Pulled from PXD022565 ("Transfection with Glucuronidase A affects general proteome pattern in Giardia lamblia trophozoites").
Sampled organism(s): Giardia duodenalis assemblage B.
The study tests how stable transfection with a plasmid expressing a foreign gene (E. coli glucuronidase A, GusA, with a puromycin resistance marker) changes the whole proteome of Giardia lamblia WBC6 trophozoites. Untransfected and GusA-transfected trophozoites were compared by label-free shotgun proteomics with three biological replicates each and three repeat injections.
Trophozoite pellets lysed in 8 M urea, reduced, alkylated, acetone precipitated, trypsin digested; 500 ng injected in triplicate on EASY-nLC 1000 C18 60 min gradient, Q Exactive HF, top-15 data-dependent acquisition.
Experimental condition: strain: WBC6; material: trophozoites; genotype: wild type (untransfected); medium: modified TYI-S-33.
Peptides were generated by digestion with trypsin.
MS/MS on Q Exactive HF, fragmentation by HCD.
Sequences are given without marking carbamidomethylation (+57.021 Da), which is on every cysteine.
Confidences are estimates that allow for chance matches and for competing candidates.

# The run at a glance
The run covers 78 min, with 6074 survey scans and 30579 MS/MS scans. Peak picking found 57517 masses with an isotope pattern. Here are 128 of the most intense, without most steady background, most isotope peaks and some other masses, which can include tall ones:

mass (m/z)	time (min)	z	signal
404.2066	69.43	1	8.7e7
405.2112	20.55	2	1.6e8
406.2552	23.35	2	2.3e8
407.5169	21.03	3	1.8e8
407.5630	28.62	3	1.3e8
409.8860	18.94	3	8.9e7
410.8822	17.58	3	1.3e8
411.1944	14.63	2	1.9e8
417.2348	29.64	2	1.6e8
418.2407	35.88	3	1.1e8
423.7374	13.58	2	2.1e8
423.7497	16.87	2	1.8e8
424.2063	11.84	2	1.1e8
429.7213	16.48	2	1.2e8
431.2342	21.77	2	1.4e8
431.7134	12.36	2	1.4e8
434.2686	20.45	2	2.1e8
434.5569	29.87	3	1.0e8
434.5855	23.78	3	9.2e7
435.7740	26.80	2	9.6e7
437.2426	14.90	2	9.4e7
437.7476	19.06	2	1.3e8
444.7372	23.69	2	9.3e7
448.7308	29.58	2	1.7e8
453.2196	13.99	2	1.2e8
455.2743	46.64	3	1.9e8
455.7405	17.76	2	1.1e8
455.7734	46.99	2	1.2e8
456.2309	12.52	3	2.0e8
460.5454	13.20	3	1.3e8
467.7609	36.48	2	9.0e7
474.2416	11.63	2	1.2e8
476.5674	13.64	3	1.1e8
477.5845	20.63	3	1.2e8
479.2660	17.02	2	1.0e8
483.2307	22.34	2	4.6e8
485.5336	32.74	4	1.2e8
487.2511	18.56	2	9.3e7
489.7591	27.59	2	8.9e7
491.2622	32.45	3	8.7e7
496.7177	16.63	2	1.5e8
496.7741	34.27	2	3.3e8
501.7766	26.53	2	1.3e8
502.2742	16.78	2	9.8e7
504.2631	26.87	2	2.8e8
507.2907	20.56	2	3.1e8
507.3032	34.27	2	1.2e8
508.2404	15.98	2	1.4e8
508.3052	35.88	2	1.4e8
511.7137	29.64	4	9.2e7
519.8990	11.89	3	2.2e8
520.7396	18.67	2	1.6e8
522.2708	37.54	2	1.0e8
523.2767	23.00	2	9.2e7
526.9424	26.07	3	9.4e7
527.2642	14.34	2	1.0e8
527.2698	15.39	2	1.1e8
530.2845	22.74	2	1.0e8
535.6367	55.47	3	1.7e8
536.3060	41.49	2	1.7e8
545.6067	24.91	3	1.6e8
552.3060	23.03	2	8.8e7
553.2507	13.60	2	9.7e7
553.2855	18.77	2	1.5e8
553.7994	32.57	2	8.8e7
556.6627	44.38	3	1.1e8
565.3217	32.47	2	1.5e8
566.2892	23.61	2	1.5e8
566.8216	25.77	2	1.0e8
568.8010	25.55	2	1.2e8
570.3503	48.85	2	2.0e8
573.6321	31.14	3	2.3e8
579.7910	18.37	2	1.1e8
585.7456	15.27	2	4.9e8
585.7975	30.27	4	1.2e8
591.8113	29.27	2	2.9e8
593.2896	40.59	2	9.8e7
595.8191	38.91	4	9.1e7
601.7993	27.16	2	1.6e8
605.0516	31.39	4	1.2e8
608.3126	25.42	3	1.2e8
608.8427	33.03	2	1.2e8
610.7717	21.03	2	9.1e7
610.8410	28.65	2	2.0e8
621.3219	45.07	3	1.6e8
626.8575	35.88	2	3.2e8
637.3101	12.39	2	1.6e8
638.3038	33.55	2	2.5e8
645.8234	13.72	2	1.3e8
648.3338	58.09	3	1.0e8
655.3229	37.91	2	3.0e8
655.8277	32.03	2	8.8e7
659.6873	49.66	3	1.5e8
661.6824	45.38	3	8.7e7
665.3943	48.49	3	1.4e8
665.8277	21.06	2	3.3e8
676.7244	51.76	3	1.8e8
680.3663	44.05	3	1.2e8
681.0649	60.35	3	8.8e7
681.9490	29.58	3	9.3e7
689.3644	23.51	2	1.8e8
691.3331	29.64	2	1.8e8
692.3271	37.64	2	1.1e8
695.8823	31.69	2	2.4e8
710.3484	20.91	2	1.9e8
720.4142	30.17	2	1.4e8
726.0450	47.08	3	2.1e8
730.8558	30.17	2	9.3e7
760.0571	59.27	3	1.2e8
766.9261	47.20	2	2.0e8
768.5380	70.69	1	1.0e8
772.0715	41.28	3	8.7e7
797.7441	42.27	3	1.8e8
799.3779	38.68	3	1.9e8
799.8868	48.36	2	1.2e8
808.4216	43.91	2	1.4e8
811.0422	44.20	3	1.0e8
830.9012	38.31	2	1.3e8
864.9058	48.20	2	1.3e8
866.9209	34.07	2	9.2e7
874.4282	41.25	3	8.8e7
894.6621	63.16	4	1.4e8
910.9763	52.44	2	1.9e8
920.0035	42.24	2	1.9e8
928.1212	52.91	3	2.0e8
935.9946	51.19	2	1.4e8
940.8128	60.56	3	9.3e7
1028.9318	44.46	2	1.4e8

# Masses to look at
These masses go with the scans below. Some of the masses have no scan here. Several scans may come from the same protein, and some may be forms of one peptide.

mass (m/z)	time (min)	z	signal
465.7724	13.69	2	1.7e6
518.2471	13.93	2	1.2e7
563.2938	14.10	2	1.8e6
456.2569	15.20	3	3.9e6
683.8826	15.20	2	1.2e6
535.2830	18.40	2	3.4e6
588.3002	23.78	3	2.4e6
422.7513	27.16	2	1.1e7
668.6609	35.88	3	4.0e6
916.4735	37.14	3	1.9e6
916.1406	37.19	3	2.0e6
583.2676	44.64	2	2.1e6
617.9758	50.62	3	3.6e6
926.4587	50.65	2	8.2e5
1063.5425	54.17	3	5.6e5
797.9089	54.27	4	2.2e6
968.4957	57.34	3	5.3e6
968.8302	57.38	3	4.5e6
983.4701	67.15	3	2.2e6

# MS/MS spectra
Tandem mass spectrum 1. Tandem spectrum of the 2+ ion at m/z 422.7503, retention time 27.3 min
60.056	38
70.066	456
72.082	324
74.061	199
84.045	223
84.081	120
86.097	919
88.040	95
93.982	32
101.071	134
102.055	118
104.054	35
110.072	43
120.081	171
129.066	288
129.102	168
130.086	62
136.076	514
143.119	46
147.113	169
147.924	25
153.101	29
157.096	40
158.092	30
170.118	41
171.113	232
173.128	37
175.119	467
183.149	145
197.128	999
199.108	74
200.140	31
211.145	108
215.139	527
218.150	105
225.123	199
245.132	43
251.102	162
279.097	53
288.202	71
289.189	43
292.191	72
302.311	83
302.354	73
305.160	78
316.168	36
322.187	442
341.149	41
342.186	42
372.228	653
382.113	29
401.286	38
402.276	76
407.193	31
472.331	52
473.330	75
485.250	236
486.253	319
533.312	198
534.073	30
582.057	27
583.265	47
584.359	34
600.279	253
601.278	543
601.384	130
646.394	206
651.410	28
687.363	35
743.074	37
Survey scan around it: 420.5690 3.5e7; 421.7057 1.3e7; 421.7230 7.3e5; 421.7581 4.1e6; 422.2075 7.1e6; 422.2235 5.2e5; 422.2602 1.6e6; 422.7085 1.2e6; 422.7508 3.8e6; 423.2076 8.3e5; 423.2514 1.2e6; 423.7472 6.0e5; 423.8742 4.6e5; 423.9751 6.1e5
Annotated peaks: 147.113: y1, 218.150: y2, 289.189: y3, 533.312: y5, 646.394: y6, 372.228: y7++, 199.108: b2, 129.102: y1-H2O, 130.086: y1-NH3, 200.140: y2-H2O, 74.061: a1, 171.113: a2, 316.168: int MLA, 342.186: int PLM, 70.066: immonium P, 84.081: immonium K-NH3, 86.097: immonium L/I, 104.054: immonium M
Leading candidate: TPLMLAAK
Confidence in the match: 0.98
Protein: Chromosome segregation protein SMC/ coiled-coil protein (QR46_4594, A0A132NMY2)

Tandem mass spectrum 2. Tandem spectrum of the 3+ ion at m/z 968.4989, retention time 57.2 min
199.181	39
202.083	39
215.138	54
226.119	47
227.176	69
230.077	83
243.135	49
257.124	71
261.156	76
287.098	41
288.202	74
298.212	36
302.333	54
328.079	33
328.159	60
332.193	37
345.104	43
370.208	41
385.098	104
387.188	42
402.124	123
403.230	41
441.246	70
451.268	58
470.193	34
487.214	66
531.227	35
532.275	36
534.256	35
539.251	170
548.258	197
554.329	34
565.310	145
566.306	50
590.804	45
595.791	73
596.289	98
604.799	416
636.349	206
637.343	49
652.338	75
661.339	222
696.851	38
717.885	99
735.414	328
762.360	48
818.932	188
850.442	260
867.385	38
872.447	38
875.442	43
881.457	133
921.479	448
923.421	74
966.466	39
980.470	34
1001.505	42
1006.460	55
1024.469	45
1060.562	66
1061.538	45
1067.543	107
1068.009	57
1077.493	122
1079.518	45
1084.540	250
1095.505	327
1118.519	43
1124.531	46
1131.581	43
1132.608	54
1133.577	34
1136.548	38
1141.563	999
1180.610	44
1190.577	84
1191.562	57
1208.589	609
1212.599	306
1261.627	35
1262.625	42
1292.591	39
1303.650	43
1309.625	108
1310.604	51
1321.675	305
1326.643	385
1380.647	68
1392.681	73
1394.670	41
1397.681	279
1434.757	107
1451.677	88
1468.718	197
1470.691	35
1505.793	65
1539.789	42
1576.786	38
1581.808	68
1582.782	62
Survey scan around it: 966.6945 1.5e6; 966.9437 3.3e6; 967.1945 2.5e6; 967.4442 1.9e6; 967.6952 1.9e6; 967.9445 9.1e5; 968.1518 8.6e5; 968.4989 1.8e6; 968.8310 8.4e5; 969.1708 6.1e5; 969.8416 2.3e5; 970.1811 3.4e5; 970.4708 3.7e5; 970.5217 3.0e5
Annotated peaks: 288.202: y2, 451.268: y3, 565.310: y4, 636.349: y5, 735.414: y6, 850.442: y7, 921.479: y8, 1084.540: y9, 1141.563: y10, 1212.599: y11, 1326.643: y12, 1397.681: y13, 1468.718: y14, 1581.808: y15, 243.135: b2, 923.421: b8, 1024.469: b9, 1095.505: b10, 548.258: b10++, 1208.589: b11, 604.799: b11++, 1321.675: b12, 661.339: b12++, 1434.757: b13, 717.885: b13++, 1505.793: b14, 881.457: b17++, 534.256: y9-NH3++, 1124.531: y10-NH3, 1309.625: y12-NH3, 1380.647: y13-NH3, 1006.460: b9-H2O, 1077.493: b10-H2O, 539.251: b10-H2O++, 1190.577: b11-H2O, 1191.562: b11-NH3, 595.791: b11-H2O++, 596.289: b11-NH3++, 652.338: b12-H2O++, 872.447: b17-H2O++, 215.138: a2, 199.181: int LI-CO, 227.176: int LI, 257.124: int AAN, 298.212: int ALI, 328.159: int AANA, 370.208: int LAAN
Leading candidate: EIVSHNNETALILAANAGYADVANYLR isolated at M+1
Confidence in the match: 0.99
Protein: Chromosome segregation protein SMC/ coiled-coil protein (QR46_4594, A0A132NMY2)

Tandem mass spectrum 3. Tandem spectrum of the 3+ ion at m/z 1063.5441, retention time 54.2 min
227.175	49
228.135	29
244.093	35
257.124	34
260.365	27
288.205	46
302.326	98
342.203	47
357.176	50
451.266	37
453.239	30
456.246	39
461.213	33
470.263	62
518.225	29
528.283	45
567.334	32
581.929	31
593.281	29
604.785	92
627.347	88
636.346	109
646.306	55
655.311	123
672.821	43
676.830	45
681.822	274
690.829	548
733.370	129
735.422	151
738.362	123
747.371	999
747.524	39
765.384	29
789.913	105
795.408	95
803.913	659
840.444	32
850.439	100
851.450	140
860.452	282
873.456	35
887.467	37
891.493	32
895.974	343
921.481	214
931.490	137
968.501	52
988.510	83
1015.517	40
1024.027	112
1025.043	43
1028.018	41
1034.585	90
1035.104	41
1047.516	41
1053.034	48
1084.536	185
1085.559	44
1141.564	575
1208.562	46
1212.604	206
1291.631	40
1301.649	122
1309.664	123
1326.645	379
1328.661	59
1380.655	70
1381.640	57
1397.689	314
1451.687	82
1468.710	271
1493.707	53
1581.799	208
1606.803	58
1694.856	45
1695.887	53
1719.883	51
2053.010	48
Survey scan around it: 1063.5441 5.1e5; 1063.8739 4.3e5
Annotated peaks: 288.205: y2, 451.266: y3, 636.346: y5, 735.422: y6, 850.439: y7, 921.481: y8, 1084.536: y9, 1141.564: y10, 1212.604: y11, 1326.645: y12, 1397.689: y13, 1468.710: y14, 1581.799: y15, 1694.856: y16, 528.283: b4, 627.347: b5, 851.450: b7, 1208.562: b10, 604.785: b10++, 655.311: b11++, 1380.655: b12, 690.829: b12++, 747.371: b13++, 1606.803: b14, 803.913: b14++, 1719.883: b15, 860.452: b15++, 895.974: b16++, 931.490: b17++, 988.510: b18++, 1024.027: b19++, 1451.687: y14-NH3, 646.306: b11-H2O++, 681.822: b12-H2O++, 738.362: b13-H2O++, 795.408: b14-NH3++, 887.467: b16-NH3++, 1015.517: b19-NH3++, 227.175: int LI, 244.093: int NE, 257.124: int AAN, 342.203: int EIV, 357.176: int ADVA
Leading candidate: EREIVSHNNETALILAANAGYADVANYLR isolated at M+1
Confidence in the match: 0.99
Protein: Chromosome segregation protein SMC/ coiled-coil protein (QR46_4594, A0A132NMY2)

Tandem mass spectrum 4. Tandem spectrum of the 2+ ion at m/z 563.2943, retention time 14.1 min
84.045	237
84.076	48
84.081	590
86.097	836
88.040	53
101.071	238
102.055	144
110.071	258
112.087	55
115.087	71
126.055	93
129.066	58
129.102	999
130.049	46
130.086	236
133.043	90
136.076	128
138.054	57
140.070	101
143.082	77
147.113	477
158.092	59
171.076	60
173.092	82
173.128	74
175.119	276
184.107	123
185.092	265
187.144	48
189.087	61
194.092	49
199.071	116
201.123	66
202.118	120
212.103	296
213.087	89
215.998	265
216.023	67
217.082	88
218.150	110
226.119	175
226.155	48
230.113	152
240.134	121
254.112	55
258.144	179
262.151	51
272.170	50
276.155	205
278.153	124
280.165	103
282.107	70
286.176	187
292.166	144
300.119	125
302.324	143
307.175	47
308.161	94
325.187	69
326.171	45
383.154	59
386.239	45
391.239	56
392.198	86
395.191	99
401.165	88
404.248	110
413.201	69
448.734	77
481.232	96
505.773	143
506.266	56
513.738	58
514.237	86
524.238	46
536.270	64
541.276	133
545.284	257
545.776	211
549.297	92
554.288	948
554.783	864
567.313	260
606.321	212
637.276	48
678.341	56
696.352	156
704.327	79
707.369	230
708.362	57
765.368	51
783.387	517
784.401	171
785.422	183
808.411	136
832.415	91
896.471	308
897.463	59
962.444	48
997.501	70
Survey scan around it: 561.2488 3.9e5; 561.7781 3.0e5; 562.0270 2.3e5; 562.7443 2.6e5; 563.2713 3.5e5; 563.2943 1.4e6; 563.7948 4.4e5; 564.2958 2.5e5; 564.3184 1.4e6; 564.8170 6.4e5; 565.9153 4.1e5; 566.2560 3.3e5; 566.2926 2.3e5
Annotated peaks: 147.113: y1, 276.155: y2, 404.248: y3, 567.313: y4, 696.352: y5, 783.387: y6, 392.198: y6++, 896.471: y7, 448.734: y7++, 230.113: b2, 129.102: y1-H2O, 130.086: y1-NH3, 258.144: y2-H2O, 386.239: y3-H2O, 549.297: y4-H2O, 678.341: y5-H2O, 212.103: b2-H2O, 213.087: b2-NH3, 325.187: b3-H2O, 326.171: b3-NH3, 413.201: b4-NH3, 704.327: b6-H2O, 832.415: b7-H2O, 962.444: b8-NH3, 481.232: b8-H2O++, 101.071: a1, 202.118: a2, 554.288: precursor-H2O++, 554.783: precursor-NH3++, 173.128: int LS-CO, 189.087: int SE-CO, 199.071: int SE-H2O, 201.123: int LS, 217.082: int SE, 292.166: int YK, 84.045: immonium E-H2O, 84.081: immonium K-NH3, 86.097: immonium L/I, 102.055: immonium E, 136.076: immonium Y
Leading candidate: QTLSEYKEK
Confidence in the match: 0.99
Protein: Chromosome segregation protein SMC/ coiled-coil protein (QR46_4594, A0A132NMY2)

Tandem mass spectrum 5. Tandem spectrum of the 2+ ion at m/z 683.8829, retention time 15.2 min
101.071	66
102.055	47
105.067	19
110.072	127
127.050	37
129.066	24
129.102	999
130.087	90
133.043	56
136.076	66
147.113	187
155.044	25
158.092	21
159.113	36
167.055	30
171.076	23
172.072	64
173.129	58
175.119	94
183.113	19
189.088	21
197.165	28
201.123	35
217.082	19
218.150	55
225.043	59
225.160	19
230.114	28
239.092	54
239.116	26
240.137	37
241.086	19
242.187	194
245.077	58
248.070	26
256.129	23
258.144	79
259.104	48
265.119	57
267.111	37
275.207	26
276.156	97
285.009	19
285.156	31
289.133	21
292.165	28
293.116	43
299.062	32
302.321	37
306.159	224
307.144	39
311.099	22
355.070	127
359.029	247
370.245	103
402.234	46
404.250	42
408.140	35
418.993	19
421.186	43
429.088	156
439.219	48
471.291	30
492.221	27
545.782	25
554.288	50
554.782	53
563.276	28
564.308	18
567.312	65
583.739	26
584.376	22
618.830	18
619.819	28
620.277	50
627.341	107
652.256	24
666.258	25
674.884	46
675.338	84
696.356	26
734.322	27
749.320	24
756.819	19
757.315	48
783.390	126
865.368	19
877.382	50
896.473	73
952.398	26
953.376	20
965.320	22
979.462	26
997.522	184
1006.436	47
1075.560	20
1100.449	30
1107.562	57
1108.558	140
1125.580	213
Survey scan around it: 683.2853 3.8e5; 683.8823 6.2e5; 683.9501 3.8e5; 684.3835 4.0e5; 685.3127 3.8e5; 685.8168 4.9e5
Relative to scan 4, this peptide measures about 241.18 Da heavier. Recurring here: scan 4's y1, y2, y3, y4, y5, y6 and y7. Moved by the same mass: that scan's b2 to 471.291 (b4 here).
Annotated peaks: 147.113: y1, 276.156: y2, 404.250: y3, 567.312: y4, 696.356: y5, 783.390: y6, 896.473: y7, 997.522: y8, 1125.580: y9, 627.341: y10++, 242.187: b2, 370.245: b3, 471.291: b4, 584.376: b5, 129.102: y1-H2O, 130.087: y1-NH3, 258.144: y2-H2O, 1107.562: y9-H2O, 1108.558: y9-NH3, 554.288: y9-H2O++, 554.782: y9-NH3++, 618.830: y10-NH3++, 225.160: b2-NH3, 674.884: precursor-H2O++, 101.071: immonium Q, 102.055: immonium E, 136.076: immonium Y
Leading candidate: LKQTLSEYKEK
Confidence in the match: 0.99
Protein: Chromosome segregation protein SMC/ coiled-coil protein (QR46_4594, A0A132NMY2)

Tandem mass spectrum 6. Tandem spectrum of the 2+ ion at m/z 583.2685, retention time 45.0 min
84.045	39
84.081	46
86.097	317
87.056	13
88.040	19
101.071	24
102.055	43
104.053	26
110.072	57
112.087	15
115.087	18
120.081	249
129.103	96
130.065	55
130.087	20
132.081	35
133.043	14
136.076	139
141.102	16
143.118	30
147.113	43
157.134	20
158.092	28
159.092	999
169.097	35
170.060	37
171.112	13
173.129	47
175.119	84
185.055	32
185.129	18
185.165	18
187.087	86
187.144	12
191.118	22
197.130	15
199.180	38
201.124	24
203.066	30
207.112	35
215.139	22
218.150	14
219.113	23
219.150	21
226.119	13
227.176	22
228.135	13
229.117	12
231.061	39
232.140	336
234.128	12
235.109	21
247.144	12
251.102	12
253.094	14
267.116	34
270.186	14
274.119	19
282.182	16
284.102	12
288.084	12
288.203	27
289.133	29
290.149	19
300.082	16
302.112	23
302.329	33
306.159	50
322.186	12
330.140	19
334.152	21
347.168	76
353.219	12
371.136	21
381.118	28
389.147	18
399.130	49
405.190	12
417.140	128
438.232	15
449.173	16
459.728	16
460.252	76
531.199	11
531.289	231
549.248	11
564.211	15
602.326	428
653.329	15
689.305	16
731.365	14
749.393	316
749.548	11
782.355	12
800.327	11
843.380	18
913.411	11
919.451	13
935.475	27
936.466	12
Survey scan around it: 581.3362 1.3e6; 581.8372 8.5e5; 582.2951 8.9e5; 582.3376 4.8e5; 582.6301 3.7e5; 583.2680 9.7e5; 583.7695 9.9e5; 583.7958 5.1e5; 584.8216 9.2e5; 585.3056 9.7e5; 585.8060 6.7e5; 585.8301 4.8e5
Annotated peaks: 175.119: y1, 232.140: y2, 347.168: y3, 460.252: y4, 531.289: y5, 602.326: y6, 749.393: y7, 935.475: y8, 231.061: b2, 417.140: b3, 564.211: b4, 158.092: y1-NH3, 330.140: y3-NH3, 459.728: y8-NH3++, 399.130: b3-H2O, 88.040: a1, 203.066: a2, 389.147: a3, 157.134: int AI-CO, 185.129: int AI, 191.118: int FA-CO, 201.124: int ID-CO, 219.113: int FA, 229.117: int ID, 274.119: int DW-CO, 290.149: int FAA, 302.112: int DW, 306.159: int WF-CO, 334.152: int WF, 405.190: int WFA, 86.097: immonium L/I, 112.087: immonium R-NH3, 120.081: immonium F, 159.092: immonium W
Leading candidate: DDWFAAIDGR
Confidence in the match: 0.99
Protein: Chromosome segregation protein SMC/ coiled-coil protein (QR46_4594, A0A132NMY2)

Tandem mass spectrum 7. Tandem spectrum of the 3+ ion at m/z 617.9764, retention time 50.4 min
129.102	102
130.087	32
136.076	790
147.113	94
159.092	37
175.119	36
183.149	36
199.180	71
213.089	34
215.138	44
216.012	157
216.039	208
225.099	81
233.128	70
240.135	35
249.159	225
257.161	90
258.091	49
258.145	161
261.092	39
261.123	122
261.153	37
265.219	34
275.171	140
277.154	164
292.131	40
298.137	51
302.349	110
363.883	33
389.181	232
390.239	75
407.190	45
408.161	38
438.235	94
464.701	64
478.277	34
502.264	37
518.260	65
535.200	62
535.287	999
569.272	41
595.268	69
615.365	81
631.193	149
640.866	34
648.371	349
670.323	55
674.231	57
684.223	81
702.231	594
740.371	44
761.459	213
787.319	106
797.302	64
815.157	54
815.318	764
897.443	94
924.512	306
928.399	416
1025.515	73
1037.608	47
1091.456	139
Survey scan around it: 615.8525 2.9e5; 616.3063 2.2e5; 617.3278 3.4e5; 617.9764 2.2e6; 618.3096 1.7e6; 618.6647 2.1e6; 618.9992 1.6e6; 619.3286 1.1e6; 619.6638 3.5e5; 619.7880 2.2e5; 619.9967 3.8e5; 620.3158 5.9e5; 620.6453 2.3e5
Annotated peaks: 147.113: y1, 275.171: y2, 438.235: y3, 535.287: y4, 648.371: y5, 761.459: y6, 924.512: y7, 1037.608: y8, 225.099: b2, 631.193: b5, 702.231: b6, 815.318: b7, 408.161: b7++, 928.399: b8, 464.701: b8++, 1091.456: b9, 129.102: y1-H2O, 130.087: y1-NH3, 257.161: y2-H2O, 258.145: y2-NH3, 518.260: y4-NH3, 684.223: b6-H2O, 797.302: b7-H2O, 787.319: a7, 233.128: int PY-CO, 249.159: int IY-CO, 261.123: int PY, 277.154: int IY, 292.131: int YQ, 389.181: int PYQ, 390.239: int IIY, 502.264: int LPYQ, 136.076: immonium Y
Leading candidate: HSCMDAIIYLLPYQK
Confidence in the match: 0.99
Protein: Chromosome segregation protein SMC/ coiled-coil protein (QR46_4594, A0A132NMY2)

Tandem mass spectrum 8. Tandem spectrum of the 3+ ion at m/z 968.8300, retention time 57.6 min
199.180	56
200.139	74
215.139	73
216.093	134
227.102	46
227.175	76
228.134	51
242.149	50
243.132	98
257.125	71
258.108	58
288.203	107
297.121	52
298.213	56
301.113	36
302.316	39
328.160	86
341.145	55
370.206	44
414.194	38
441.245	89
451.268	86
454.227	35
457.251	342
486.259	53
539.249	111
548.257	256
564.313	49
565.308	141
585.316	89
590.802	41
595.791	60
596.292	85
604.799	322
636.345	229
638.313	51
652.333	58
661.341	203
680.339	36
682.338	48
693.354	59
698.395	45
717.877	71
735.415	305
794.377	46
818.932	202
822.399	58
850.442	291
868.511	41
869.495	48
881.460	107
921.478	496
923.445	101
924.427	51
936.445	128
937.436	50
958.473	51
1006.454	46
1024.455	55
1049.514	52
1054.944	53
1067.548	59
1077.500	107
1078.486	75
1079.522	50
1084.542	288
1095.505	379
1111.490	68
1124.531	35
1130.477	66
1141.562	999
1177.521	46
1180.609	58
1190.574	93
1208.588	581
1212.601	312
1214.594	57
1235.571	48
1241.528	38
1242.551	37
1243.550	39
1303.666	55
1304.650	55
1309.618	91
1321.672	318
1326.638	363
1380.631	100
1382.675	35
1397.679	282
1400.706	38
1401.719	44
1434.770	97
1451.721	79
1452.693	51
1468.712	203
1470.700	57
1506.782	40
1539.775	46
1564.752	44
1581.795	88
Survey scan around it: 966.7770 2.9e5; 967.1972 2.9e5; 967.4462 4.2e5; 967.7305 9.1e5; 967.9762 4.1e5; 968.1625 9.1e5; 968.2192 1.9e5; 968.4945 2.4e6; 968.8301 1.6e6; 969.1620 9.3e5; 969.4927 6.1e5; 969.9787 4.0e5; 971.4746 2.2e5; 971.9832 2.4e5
Annotated peaks: 288.203: y2, 451.268: y3, 565.308: y4, 636.345: y5, 735.415: y6, 850.442: y7, 921.478: y8, 1084.542: y9, 1141.562: y10, 1212.601: y11, 1326.638: y12, 1397.679: y13, 1468.712: y14, 1581.795: y15, 243.132: b2, 680.339: b6, 794.377: b7, 1095.505: b10, 548.257: b10++, 1208.588: b11, 604.799: b11++, 1321.672: b12, 661.341: b12++, 1434.770: b13, 717.877: b13++, 881.460: b17++, 1124.531: y10-NH3, 1309.618: y12-NH3, 1006.454: b9-H2O, 1077.500: b10-H2O, 1078.486: b10-NH3, 539.249: b10-H2O++, 1190.574: b11-H2O, 595.791: b11-H2O++, 1303.666: b12-H2O, 1304.650: b12-NH3, 652.333: b12-H2O++, 215.139: a2, 199.180: int LI-CO, 227.175: int LI, 257.125: int AAN, 298.213: int ALI, 328.160: int AANA, 370.206: int LAAN, 596.292: b11-H2O++ iso1
Leading candidate: EIVSHNNETALILAANAGYADVANYLR isolated at M+2
Confidence in the match: 0.99
Protein: Chromosome segregation protein SMC/ coiled-coil protein (QR46_4594, A0A132NMY2)

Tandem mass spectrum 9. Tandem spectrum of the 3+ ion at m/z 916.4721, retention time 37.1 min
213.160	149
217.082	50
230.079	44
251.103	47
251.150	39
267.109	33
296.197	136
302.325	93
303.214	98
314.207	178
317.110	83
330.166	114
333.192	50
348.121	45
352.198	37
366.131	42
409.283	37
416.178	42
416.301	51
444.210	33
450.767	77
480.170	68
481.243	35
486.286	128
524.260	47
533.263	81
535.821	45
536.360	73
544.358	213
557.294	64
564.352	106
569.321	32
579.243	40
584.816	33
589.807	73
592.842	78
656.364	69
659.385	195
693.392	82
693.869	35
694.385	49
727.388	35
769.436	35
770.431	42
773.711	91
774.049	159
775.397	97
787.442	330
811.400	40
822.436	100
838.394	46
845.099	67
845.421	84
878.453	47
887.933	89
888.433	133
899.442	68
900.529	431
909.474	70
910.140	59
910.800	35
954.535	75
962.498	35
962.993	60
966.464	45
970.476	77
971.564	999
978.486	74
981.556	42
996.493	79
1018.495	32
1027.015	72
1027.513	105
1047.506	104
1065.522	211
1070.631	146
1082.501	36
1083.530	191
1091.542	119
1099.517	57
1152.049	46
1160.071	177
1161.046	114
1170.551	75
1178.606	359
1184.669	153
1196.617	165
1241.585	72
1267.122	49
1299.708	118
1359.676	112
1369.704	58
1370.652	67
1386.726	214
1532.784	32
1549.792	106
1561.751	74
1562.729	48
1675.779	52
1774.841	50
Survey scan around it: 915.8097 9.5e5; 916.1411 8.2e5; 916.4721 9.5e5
Annotated peaks: 303.214: y2, 416.301: y3, 544.358: y4, 659.385: y5, 787.442: y6, 900.529: y7, 450.767: y7++, 971.564: y8, 486.286: y8++, 1070.631: y9, 535.821: y9++, 1184.669: y10, 592.842: y10++, 1299.708: y11, 1386.726: y12, 693.869: y12++, 1549.792: y13, 775.397: y13++, 962.498: y17++, 1027.015: y18++, 1091.542: y19++, 1160.071: y20++, 1267.122: y22++, 213.160: b2, 314.207: b3, 564.352: b5, 693.392: b6, 822.436: b7, 909.474: b8, 996.493: b9, 1083.530: b10, 1196.617: b11, 1359.676: b12, 1561.751: b14, 1675.779: b15, 838.394: b15++, 1774.841: b16, 887.933: b16++, 769.436: y6-H2O, 954.535: y8-NH3, 1369.704: y12-NH3, 1532.784: y13-NH3, 1018.495: y18-NH3++, 296.197: b3-H2O, 409.283: b4-H2O, 978.486: b9-H2O, 1065.522: b10-H2O, 533.263: b10-H2O++, 1178.606: b11-H2O, 589.807: b11-H2O++, 536.360: a5, 910.140: precursor-NH3+++, 217.082: int ES, 230.079: int DN, 251.103: int YS, 251.150: int LH, 267.109: int HE, 317.110: int SDN, 348.121: int YSD-H2O, 352.198: int TLH, 366.131: int YSD, 416.178: int SDNV, 480.170: int YSDN, 481.243: int TLHE, 888.433: b16++ iso1, 962.993: y17++ iso1, 1027.513: y18++ iso1
Leading candidate: LVTLHEESSSIYSDNVALQDQIKR isolated at M+2
Confidence in the match: 0.99
Protein: Chromosome segregation protein SMC/ coiled-coil protein (QR46_4594, A0A132NMY2)

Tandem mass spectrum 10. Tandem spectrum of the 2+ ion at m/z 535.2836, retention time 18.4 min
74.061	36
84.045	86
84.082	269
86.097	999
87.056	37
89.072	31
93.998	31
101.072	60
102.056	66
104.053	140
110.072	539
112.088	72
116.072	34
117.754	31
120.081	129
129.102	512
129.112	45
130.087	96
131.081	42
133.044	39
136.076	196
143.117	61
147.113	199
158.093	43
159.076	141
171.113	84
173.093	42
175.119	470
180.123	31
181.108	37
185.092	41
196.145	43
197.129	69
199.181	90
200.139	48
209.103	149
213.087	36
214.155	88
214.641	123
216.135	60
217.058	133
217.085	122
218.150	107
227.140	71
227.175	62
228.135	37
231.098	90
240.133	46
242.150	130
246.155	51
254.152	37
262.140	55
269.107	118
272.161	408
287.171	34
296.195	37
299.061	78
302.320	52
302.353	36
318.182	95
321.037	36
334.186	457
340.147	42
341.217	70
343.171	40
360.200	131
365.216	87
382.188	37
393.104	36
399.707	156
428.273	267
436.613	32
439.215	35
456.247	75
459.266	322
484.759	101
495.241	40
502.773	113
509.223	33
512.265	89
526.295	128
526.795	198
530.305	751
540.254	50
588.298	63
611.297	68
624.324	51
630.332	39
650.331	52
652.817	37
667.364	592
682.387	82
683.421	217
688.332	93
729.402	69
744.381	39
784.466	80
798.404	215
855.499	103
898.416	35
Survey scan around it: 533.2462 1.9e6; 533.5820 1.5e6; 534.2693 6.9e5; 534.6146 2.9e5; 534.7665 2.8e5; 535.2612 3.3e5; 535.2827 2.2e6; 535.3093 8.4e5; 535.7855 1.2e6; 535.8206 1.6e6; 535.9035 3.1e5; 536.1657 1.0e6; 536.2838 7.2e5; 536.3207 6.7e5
Annotated peaks: 175.119: y1, 360.200: y3, 459.266: y4, 530.305: y5, 667.364: y6, 334.186: y6++, 798.404: y7, 399.707: y7++, 456.247: y8++, 484.759: y9++, 159.076: b2, 272.161: b3, 611.297: b6, 158.093: y1-NH3, 343.171: y3-NH3, 650.331: y6-NH3, 254.152: b3-H2O, 74.061: a1, 131.081: a2, 143.117: int GL-CO, 171.113: int GL, 181.108: int HA-CO, 209.103: int HA, 242.150: int AVA, 269.107: int MH, 382.188: int LMH, 439.215: int GLMH, 86.097: immonium L/I, 87.056: immonium N, 104.053: immonium M, 110.072: immonium H, 112.088: immonium R-NH3, 129.112: immonium R
Leading candidate: TGLMHAVANR
Confidence in the match: 0.99
Protein: Chromosome segregation protein SMC/ coiled-coil protein (QR46_4594, A0A132NMY2)

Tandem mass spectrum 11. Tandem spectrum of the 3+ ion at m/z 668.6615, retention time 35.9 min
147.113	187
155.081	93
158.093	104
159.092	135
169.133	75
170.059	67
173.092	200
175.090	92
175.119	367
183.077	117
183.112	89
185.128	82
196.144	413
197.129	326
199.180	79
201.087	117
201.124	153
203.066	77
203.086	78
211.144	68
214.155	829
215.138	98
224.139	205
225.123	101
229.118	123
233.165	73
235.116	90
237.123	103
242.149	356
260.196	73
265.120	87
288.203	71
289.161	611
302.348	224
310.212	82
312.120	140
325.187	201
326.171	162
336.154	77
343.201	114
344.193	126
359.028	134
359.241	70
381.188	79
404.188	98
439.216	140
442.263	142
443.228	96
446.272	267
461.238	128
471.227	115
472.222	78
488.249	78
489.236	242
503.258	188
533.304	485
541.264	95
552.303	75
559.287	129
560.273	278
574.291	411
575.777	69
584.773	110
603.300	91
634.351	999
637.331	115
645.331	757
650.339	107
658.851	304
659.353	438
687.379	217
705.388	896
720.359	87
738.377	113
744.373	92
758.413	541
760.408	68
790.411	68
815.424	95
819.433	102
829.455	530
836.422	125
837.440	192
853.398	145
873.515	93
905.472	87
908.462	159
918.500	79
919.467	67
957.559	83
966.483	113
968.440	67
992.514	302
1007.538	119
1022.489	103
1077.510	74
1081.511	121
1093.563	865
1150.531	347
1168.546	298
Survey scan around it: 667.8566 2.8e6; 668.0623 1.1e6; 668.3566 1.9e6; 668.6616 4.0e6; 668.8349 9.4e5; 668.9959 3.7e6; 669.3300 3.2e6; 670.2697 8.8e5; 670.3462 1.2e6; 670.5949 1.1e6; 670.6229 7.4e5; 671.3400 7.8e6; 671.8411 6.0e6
Annotated peaks: 175.119: y1, 288.203: y2, 359.241: y3, 446.272: y4, 533.304: y5, 634.351: y6, 705.388: y7, 836.422: y8, 229.118: b2, 637.331: b6, 738.377: b7, 837.440: b8, 966.483: b9, 1081.511: b10, 541.264: b10++, 1168.546: b11, 584.773: b11++, 158.093: y1-NH3, 687.379: y7-H2O, 344.193: y7-H2O++, 720.359: b7-H2O, 819.433: b8-H2O, 1150.531: b11-H2O, 575.777: b11-H2O++, 201.124: a2
Leading candidate: IDSLHATVEDSMATSSALR
Confidence in the match: 0.99
Protein: Chromosome segregation protein SMC/ coiled-coil protein (QR46_4594, A0A132NMY2)
Further peaks fit a co-eluting peptide: QITYALAAVDGGR, 2+, precursor 667.86. Ions: 242.149: b2, 289.161: y3, 404.188: y4, 503.258: y5, 574.291: y6, 645.331: y7, 758.413: y8, 829.455: y9, 992.514: y10, 1093.563: y11

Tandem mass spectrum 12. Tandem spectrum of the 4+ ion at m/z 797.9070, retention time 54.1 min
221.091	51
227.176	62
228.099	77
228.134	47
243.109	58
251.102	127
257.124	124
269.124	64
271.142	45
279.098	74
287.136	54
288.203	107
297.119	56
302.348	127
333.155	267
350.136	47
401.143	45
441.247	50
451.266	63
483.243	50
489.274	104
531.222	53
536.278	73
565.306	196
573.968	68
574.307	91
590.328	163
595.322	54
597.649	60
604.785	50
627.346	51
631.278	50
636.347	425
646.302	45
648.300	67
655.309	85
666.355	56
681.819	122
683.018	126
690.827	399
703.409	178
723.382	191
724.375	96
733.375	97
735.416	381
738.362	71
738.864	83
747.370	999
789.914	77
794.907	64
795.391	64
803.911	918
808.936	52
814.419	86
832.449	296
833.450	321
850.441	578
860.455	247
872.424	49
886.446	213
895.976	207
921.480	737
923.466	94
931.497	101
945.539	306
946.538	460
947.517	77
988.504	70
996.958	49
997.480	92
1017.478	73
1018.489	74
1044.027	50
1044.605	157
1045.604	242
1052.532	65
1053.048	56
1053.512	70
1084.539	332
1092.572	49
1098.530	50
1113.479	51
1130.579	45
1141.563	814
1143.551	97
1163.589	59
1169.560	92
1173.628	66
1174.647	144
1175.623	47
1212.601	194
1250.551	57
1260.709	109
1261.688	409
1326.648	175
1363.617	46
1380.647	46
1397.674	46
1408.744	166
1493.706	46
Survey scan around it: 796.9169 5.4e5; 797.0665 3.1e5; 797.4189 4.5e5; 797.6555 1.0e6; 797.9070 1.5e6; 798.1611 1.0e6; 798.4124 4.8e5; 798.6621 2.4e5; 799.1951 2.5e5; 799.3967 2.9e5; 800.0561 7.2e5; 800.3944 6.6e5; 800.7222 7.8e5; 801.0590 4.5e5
Annotated peaks: 288.203: y2, 451.266: y3, 565.306: y4, 636.347: y5, 735.416: y6, 850.441: y7, 921.480: y8, 1084.539: y9, 1141.563: y10, 1212.601: y11, 1326.648: y12, 1397.674: y13, 627.346: b5, 483.243: b8++, 604.785: b10++, 655.309: b11++, 1380.647: b12, 690.827: b12++, 747.370: b13++, 803.911: b14++, 536.278: b14+++, 860.455: b15++, 573.968: b15+++, 895.976: b16++, 597.649: b16+++, 931.497: b17++, 988.504: b18++, 683.018: b19+++, 1052.532: b20++, 269.124: b2-NH3, 646.302: b11-H2O++, 1363.617: b12-NH3, 681.819: b12-H2O++, 738.362: b13-H2O++, 738.864: b13-NH3++, 794.907: b14-H2O++, 795.391: b14-NH3++, 1044.027: b20-NH3++, 221.091: int GY, 227.176: int LI, 243.109: int NAG, 257.124: int AAN, 350.136: int YAD, 574.307: b15+++ iso1
Leading candidate: EREIVSHNNETALILAANAGYADVANYLR isolated at M+1
Confidence in the match: 0.98
Protein: Chromosome segregation protein SMC/ coiled-coil protein (QR46_4594, A0A132NMY2)

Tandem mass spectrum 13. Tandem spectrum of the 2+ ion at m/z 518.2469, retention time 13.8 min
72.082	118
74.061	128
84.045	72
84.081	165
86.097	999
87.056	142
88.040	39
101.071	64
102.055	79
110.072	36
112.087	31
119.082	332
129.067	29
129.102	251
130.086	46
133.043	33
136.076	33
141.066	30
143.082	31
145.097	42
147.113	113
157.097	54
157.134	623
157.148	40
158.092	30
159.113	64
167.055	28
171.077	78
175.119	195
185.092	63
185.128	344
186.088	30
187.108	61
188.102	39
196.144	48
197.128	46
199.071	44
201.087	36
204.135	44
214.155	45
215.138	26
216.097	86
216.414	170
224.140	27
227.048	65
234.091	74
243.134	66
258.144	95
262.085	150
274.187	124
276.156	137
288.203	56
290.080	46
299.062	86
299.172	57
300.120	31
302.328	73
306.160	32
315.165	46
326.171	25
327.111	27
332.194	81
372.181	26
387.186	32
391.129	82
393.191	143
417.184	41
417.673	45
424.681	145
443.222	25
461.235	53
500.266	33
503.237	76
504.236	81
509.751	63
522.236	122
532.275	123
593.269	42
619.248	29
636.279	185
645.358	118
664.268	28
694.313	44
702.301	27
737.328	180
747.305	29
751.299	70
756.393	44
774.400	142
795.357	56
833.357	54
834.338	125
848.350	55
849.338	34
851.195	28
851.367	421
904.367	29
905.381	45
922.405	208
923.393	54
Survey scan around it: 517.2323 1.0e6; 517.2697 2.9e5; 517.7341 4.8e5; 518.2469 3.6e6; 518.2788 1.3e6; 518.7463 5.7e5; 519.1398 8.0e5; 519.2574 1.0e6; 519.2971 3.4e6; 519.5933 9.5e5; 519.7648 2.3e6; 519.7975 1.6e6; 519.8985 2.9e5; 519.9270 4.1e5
Annotated peaks: 175.119: y1, 306.160: y2, 393.191: y3, 522.236: y4, 636.279: y5, 737.328: y6, 851.367: y7, 922.405: y8, 185.128: b2, 299.172: b3, 158.092: y1-NH3, 619.248: y5-NH3, 833.357: y7-H2O, 834.338: y7-NH3, 417.184: y7-H2O++, 417.673: y7-NH3++, 905.381: y8-NH3, 157.134: a2, 186.088: int AN, 188.102: int NT-CO, 216.097: int NT, 74.061: immonium T, 84.045: immonium E-H2O, 86.097: immonium L/I, 87.056: immonium N, 102.055: immonium E, 112.087: immonium R-NH3
Leading candidate: LANTNESMR
Confidence in the match: 0.99
Protein: Chromosome segregation protein SMC/ coiled-coil protein (QR46_4594, A0A132NMY2)

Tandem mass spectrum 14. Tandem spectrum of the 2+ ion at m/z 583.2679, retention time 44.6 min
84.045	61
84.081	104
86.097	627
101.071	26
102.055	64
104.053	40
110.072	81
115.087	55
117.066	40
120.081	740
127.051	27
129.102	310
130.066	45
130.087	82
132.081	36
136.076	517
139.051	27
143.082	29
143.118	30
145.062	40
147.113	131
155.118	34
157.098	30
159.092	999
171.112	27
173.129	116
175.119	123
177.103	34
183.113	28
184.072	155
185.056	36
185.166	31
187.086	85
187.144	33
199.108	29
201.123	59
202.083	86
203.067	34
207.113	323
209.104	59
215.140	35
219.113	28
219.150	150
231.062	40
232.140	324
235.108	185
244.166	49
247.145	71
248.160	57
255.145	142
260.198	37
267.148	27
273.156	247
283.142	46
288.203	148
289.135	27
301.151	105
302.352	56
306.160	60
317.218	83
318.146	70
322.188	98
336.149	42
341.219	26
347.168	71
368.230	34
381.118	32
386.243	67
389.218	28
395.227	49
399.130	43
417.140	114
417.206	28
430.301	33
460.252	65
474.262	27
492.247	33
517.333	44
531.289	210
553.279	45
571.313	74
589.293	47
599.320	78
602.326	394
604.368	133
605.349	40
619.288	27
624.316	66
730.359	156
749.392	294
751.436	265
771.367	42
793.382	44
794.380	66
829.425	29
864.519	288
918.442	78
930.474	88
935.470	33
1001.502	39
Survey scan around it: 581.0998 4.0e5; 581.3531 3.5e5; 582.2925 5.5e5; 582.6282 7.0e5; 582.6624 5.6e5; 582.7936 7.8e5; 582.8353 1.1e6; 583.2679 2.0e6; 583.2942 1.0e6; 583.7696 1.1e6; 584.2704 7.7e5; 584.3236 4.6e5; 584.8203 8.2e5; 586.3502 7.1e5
The same precursor as scan 6 and at about the same time. The peaks in common include scan 6's y1, y2, y3, y4, y5, y6, y7 and y8.
Annotated peaks: 175.119: y1, 232.140: y2, 347.168: y3, 460.252: y4, 531.289: y5, 602.326: y6, 749.392: y7, 935.470: y8, 231.062: b2, 417.140: b3, 918.442: y8-NH3, 399.130: b3-H2O, 203.067: a2, 86.097: immonium L/I, 120.081: immonium F, 159.092: immonium W
Leading candidate: DDWFAAIDGR
Confidence in the match: 0.99
Protein: Chromosome segregation protein SMC/ coiled-coil protein (QR46_4594, A0A132NMY2)
Further peaks fit a co-eluting peptide: GSGVLFSSLGLK, 2+, precursor 582.84. Ions: 145.062: b2, 147.113: y1, 202.083: b3, 260.198: y2, 301.151: b4, 317.218: y3, 430.301: y4, 517.333: y5, 604.368: y6, 751.436: y7, 864.519: y8

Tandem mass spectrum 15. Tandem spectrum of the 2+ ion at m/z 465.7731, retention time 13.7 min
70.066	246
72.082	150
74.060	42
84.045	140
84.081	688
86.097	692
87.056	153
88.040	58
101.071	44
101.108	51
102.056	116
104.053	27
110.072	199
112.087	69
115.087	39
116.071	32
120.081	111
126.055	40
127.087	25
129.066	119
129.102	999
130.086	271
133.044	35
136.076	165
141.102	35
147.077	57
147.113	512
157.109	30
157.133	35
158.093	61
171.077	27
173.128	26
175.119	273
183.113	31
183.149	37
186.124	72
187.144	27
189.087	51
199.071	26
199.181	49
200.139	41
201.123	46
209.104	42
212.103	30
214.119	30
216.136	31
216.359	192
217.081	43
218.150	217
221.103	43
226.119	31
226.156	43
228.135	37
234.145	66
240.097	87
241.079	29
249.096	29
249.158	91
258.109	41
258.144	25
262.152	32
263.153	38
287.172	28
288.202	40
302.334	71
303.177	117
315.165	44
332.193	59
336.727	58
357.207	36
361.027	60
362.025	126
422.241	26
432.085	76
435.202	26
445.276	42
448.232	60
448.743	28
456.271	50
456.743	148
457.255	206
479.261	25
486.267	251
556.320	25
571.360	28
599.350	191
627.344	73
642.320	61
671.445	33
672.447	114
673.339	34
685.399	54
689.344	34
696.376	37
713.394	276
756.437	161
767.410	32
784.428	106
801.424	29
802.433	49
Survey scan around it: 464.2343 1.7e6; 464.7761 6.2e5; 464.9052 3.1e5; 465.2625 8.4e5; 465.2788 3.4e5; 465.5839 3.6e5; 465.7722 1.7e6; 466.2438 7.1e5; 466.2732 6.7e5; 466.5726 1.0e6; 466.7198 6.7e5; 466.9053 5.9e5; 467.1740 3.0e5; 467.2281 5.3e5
Annotated peaks: 147.113: y1, 218.150: y2, 332.193: y3, 445.276: y4, 486.267: b4, 599.350: b5, 713.394: b6, 784.428: b7, 129.102: y1-H2O, 130.086: y1-NH3, 200.139: y2-H2O, 201.123: y2-NH3, 315.165: y3-NH3, 767.410: b7-NH3, 571.360: a5, 685.399: a6, 756.437: a7, 457.255: precursor-NH3++, 84.045: immonium E-H2O, 84.081: immonium K-NH3, 86.097: immonium L/I, 87.056: immonium N, 101.108: immonium K, 102.056: immonium E, 112.087: immonium R-NH3
Leading candidate: RLSEINAK
Confidence in the match: 0.99
Protein: a variant or close relative of Chromosome segregation protein SMC/ coiled-coil protein (QR46_4594, A0A132NMY2)

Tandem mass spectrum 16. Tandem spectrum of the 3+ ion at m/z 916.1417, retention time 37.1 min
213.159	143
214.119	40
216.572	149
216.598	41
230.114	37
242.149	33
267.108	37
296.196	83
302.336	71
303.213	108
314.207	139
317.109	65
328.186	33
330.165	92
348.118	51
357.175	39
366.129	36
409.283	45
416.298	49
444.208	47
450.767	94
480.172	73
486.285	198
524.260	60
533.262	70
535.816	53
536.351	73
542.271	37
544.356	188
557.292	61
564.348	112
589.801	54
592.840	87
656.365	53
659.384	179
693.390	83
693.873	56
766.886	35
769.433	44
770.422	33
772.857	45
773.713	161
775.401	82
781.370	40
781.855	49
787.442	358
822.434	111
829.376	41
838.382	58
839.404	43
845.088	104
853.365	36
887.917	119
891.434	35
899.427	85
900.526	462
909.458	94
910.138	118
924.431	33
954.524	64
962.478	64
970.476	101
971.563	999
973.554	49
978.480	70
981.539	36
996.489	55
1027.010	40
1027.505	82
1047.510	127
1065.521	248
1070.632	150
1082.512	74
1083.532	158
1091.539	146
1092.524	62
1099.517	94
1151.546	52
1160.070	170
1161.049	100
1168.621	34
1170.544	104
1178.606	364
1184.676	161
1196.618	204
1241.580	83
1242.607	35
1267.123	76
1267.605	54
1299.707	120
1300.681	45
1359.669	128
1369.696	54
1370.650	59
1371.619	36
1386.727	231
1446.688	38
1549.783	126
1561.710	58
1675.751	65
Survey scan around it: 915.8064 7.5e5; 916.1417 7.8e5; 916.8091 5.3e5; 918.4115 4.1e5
Annotated peaks: 303.213: y2, 416.298: y3, 544.356: y4, 659.384: y5, 787.442: y6, 900.526: y7, 450.767: y7++, 971.563: y8, 486.285: y8++, 1070.632: y9, 535.816: y9++, 1184.676: y10, 592.840: y10++, 1299.707: y11, 1386.727: y12, 693.873: y12++, 1549.783: y13, 775.401: y13++, 962.478: y17++, 1027.010: y18++, 1091.539: y19++, 1160.070: y20++, 1267.123: y22++, 845.088: y22+++, 213.159: b2, 314.207: b3, 564.348: b5, 693.390: b6, 822.434: b7, 909.458: b8, 996.489: b9, 1083.532: b10, 542.271: b10++, 1196.618: b11, 1359.669: b12, 1446.688: b13, 1561.710: b14, 781.370: b14++, 1675.751: b15, 838.382: b15++, 887.917: b16++, 769.433: y6-H2O, 770.422: y6-NH3, 954.524: y8-NH3, 1369.696: y12-NH3, 766.886: y13-NH3++, 1082.512: y19-H2O++, 1151.546: y20-NH3++, 296.196: b3-H2O, 409.283: b4-H2O, 978.480: b9-H2O, 1065.521: b10-H2O, 533.262: b10-H2O++, 1178.606: b11-H2O, 589.801: b11-H2O++, 829.376: b15-H2O++, 1092.524: b20-H2O++, 536.351: a5, 1168.621: a11, 910.138: precursor-NH3+++, 214.119: int NV, 242.149: int LQ, 267.108: int HE, 317.109: int SDN, 348.118: int YSD-H2O, 357.175: int LQD, 366.129: int YSD, 480.172: int YSDN, 1027.505: y18++ iso1
Leading candidate: LVTLHEESSSIYSDNVALQDQIKR isolated at M+1
Confidence in the match: 0.99
Protein: Chromosome segregation protein SMC/ coiled-coil protein (QR46_4594, A0A132NMY2)

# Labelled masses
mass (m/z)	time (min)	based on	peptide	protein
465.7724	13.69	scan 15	RLSEINAK	a variant or close relative of Chromosome segregation protein SMC/ coiled-coil protein (A0A132NMY2)
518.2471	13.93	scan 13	LANTNESMR	Chromosome segregation protein SMC/ coiled-coil protein (A0A132NMY2)
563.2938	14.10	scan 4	QTLSEYKEK	Chromosome segregation protein SMC/ coiled-coil protein (A0A132NMY2)
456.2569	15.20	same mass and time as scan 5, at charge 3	LKQTLSEYKEK	Chromosome segregation protein SMC/ coiled-coil protein (A0A132NMY2)
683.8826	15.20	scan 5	LKQTLSEYKEK	Chromosome segregation protein SMC/ coiled-coil protein (A0A132NMY2)
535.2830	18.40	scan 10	TGLMHAVANR	Chromosome segregation protein SMC/ coiled-coil protein (A0A132NMY2)
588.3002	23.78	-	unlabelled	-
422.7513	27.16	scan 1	TPLMLAAK	Chromosome segregation protein SMC/ coiled-coil protein (A0A132NMY2)
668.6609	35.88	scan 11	IDSLHATVEDSMATSSALR	Chromosome segregation protein SMC/ coiled-coil protein (A0A132NMY2)
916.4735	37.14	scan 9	LVTLHEESSSIYSDNVALQDQIKR isolated at M+2	Chromosome segregation protein SMC/ coiled-coil protein (A0A132NMY2)
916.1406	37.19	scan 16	LVTLHEESSSIYSDNVALQDQIKR isolated at M+1	Chromosome segregation protein SMC/ coiled-coil protein (A0A132NMY2)
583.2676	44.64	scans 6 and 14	DDWFAAIDGR	Chromosome segregation protein SMC/ coiled-coil protein (A0A132NMY2)
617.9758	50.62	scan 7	HSCMDAIIYLLPYQK	Chromosome segregation protein SMC/ coiled-coil protein (A0A132NMY2)
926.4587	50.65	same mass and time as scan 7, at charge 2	HSCMDAIIYLLPYQK	Chromosome segregation protein SMC/ coiled-coil protein (A0A132NMY2)
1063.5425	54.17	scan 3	EREIVSHNNETALILAANAGYADVANYLR isolated at M+1	Chromosome segregation protein SMC/ coiled-coil protein (A0A132NMY2)
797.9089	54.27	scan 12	EREIVSHNNETALILAANAGYADVANYLR isolated at M+1	Chromosome segregation protein SMC/ coiled-coil protein (A0A132NMY2)
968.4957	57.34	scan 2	EIVSHNNETALILAANAGYADVANYLR isolated at M+1	Chromosome segregation protein SMC/ coiled-coil protein (A0A132NMY2)
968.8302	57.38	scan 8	EIVSHNNETALILAANAGYADVANYLR isolated at M+2	Chromosome segregation protein SMC/ coiled-coil protein (A0A132NMY2)
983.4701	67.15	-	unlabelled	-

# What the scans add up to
- Scans 1, 2, 3, 4, 5, 6, 7, 8, 9, 10, 11, 12, 13, 14, 15 and 16: 12 peptides of Chromosome segregation protein SMC/ coiled-coil protein (QR46_4594, A0A132NMY2) or of its close relatives.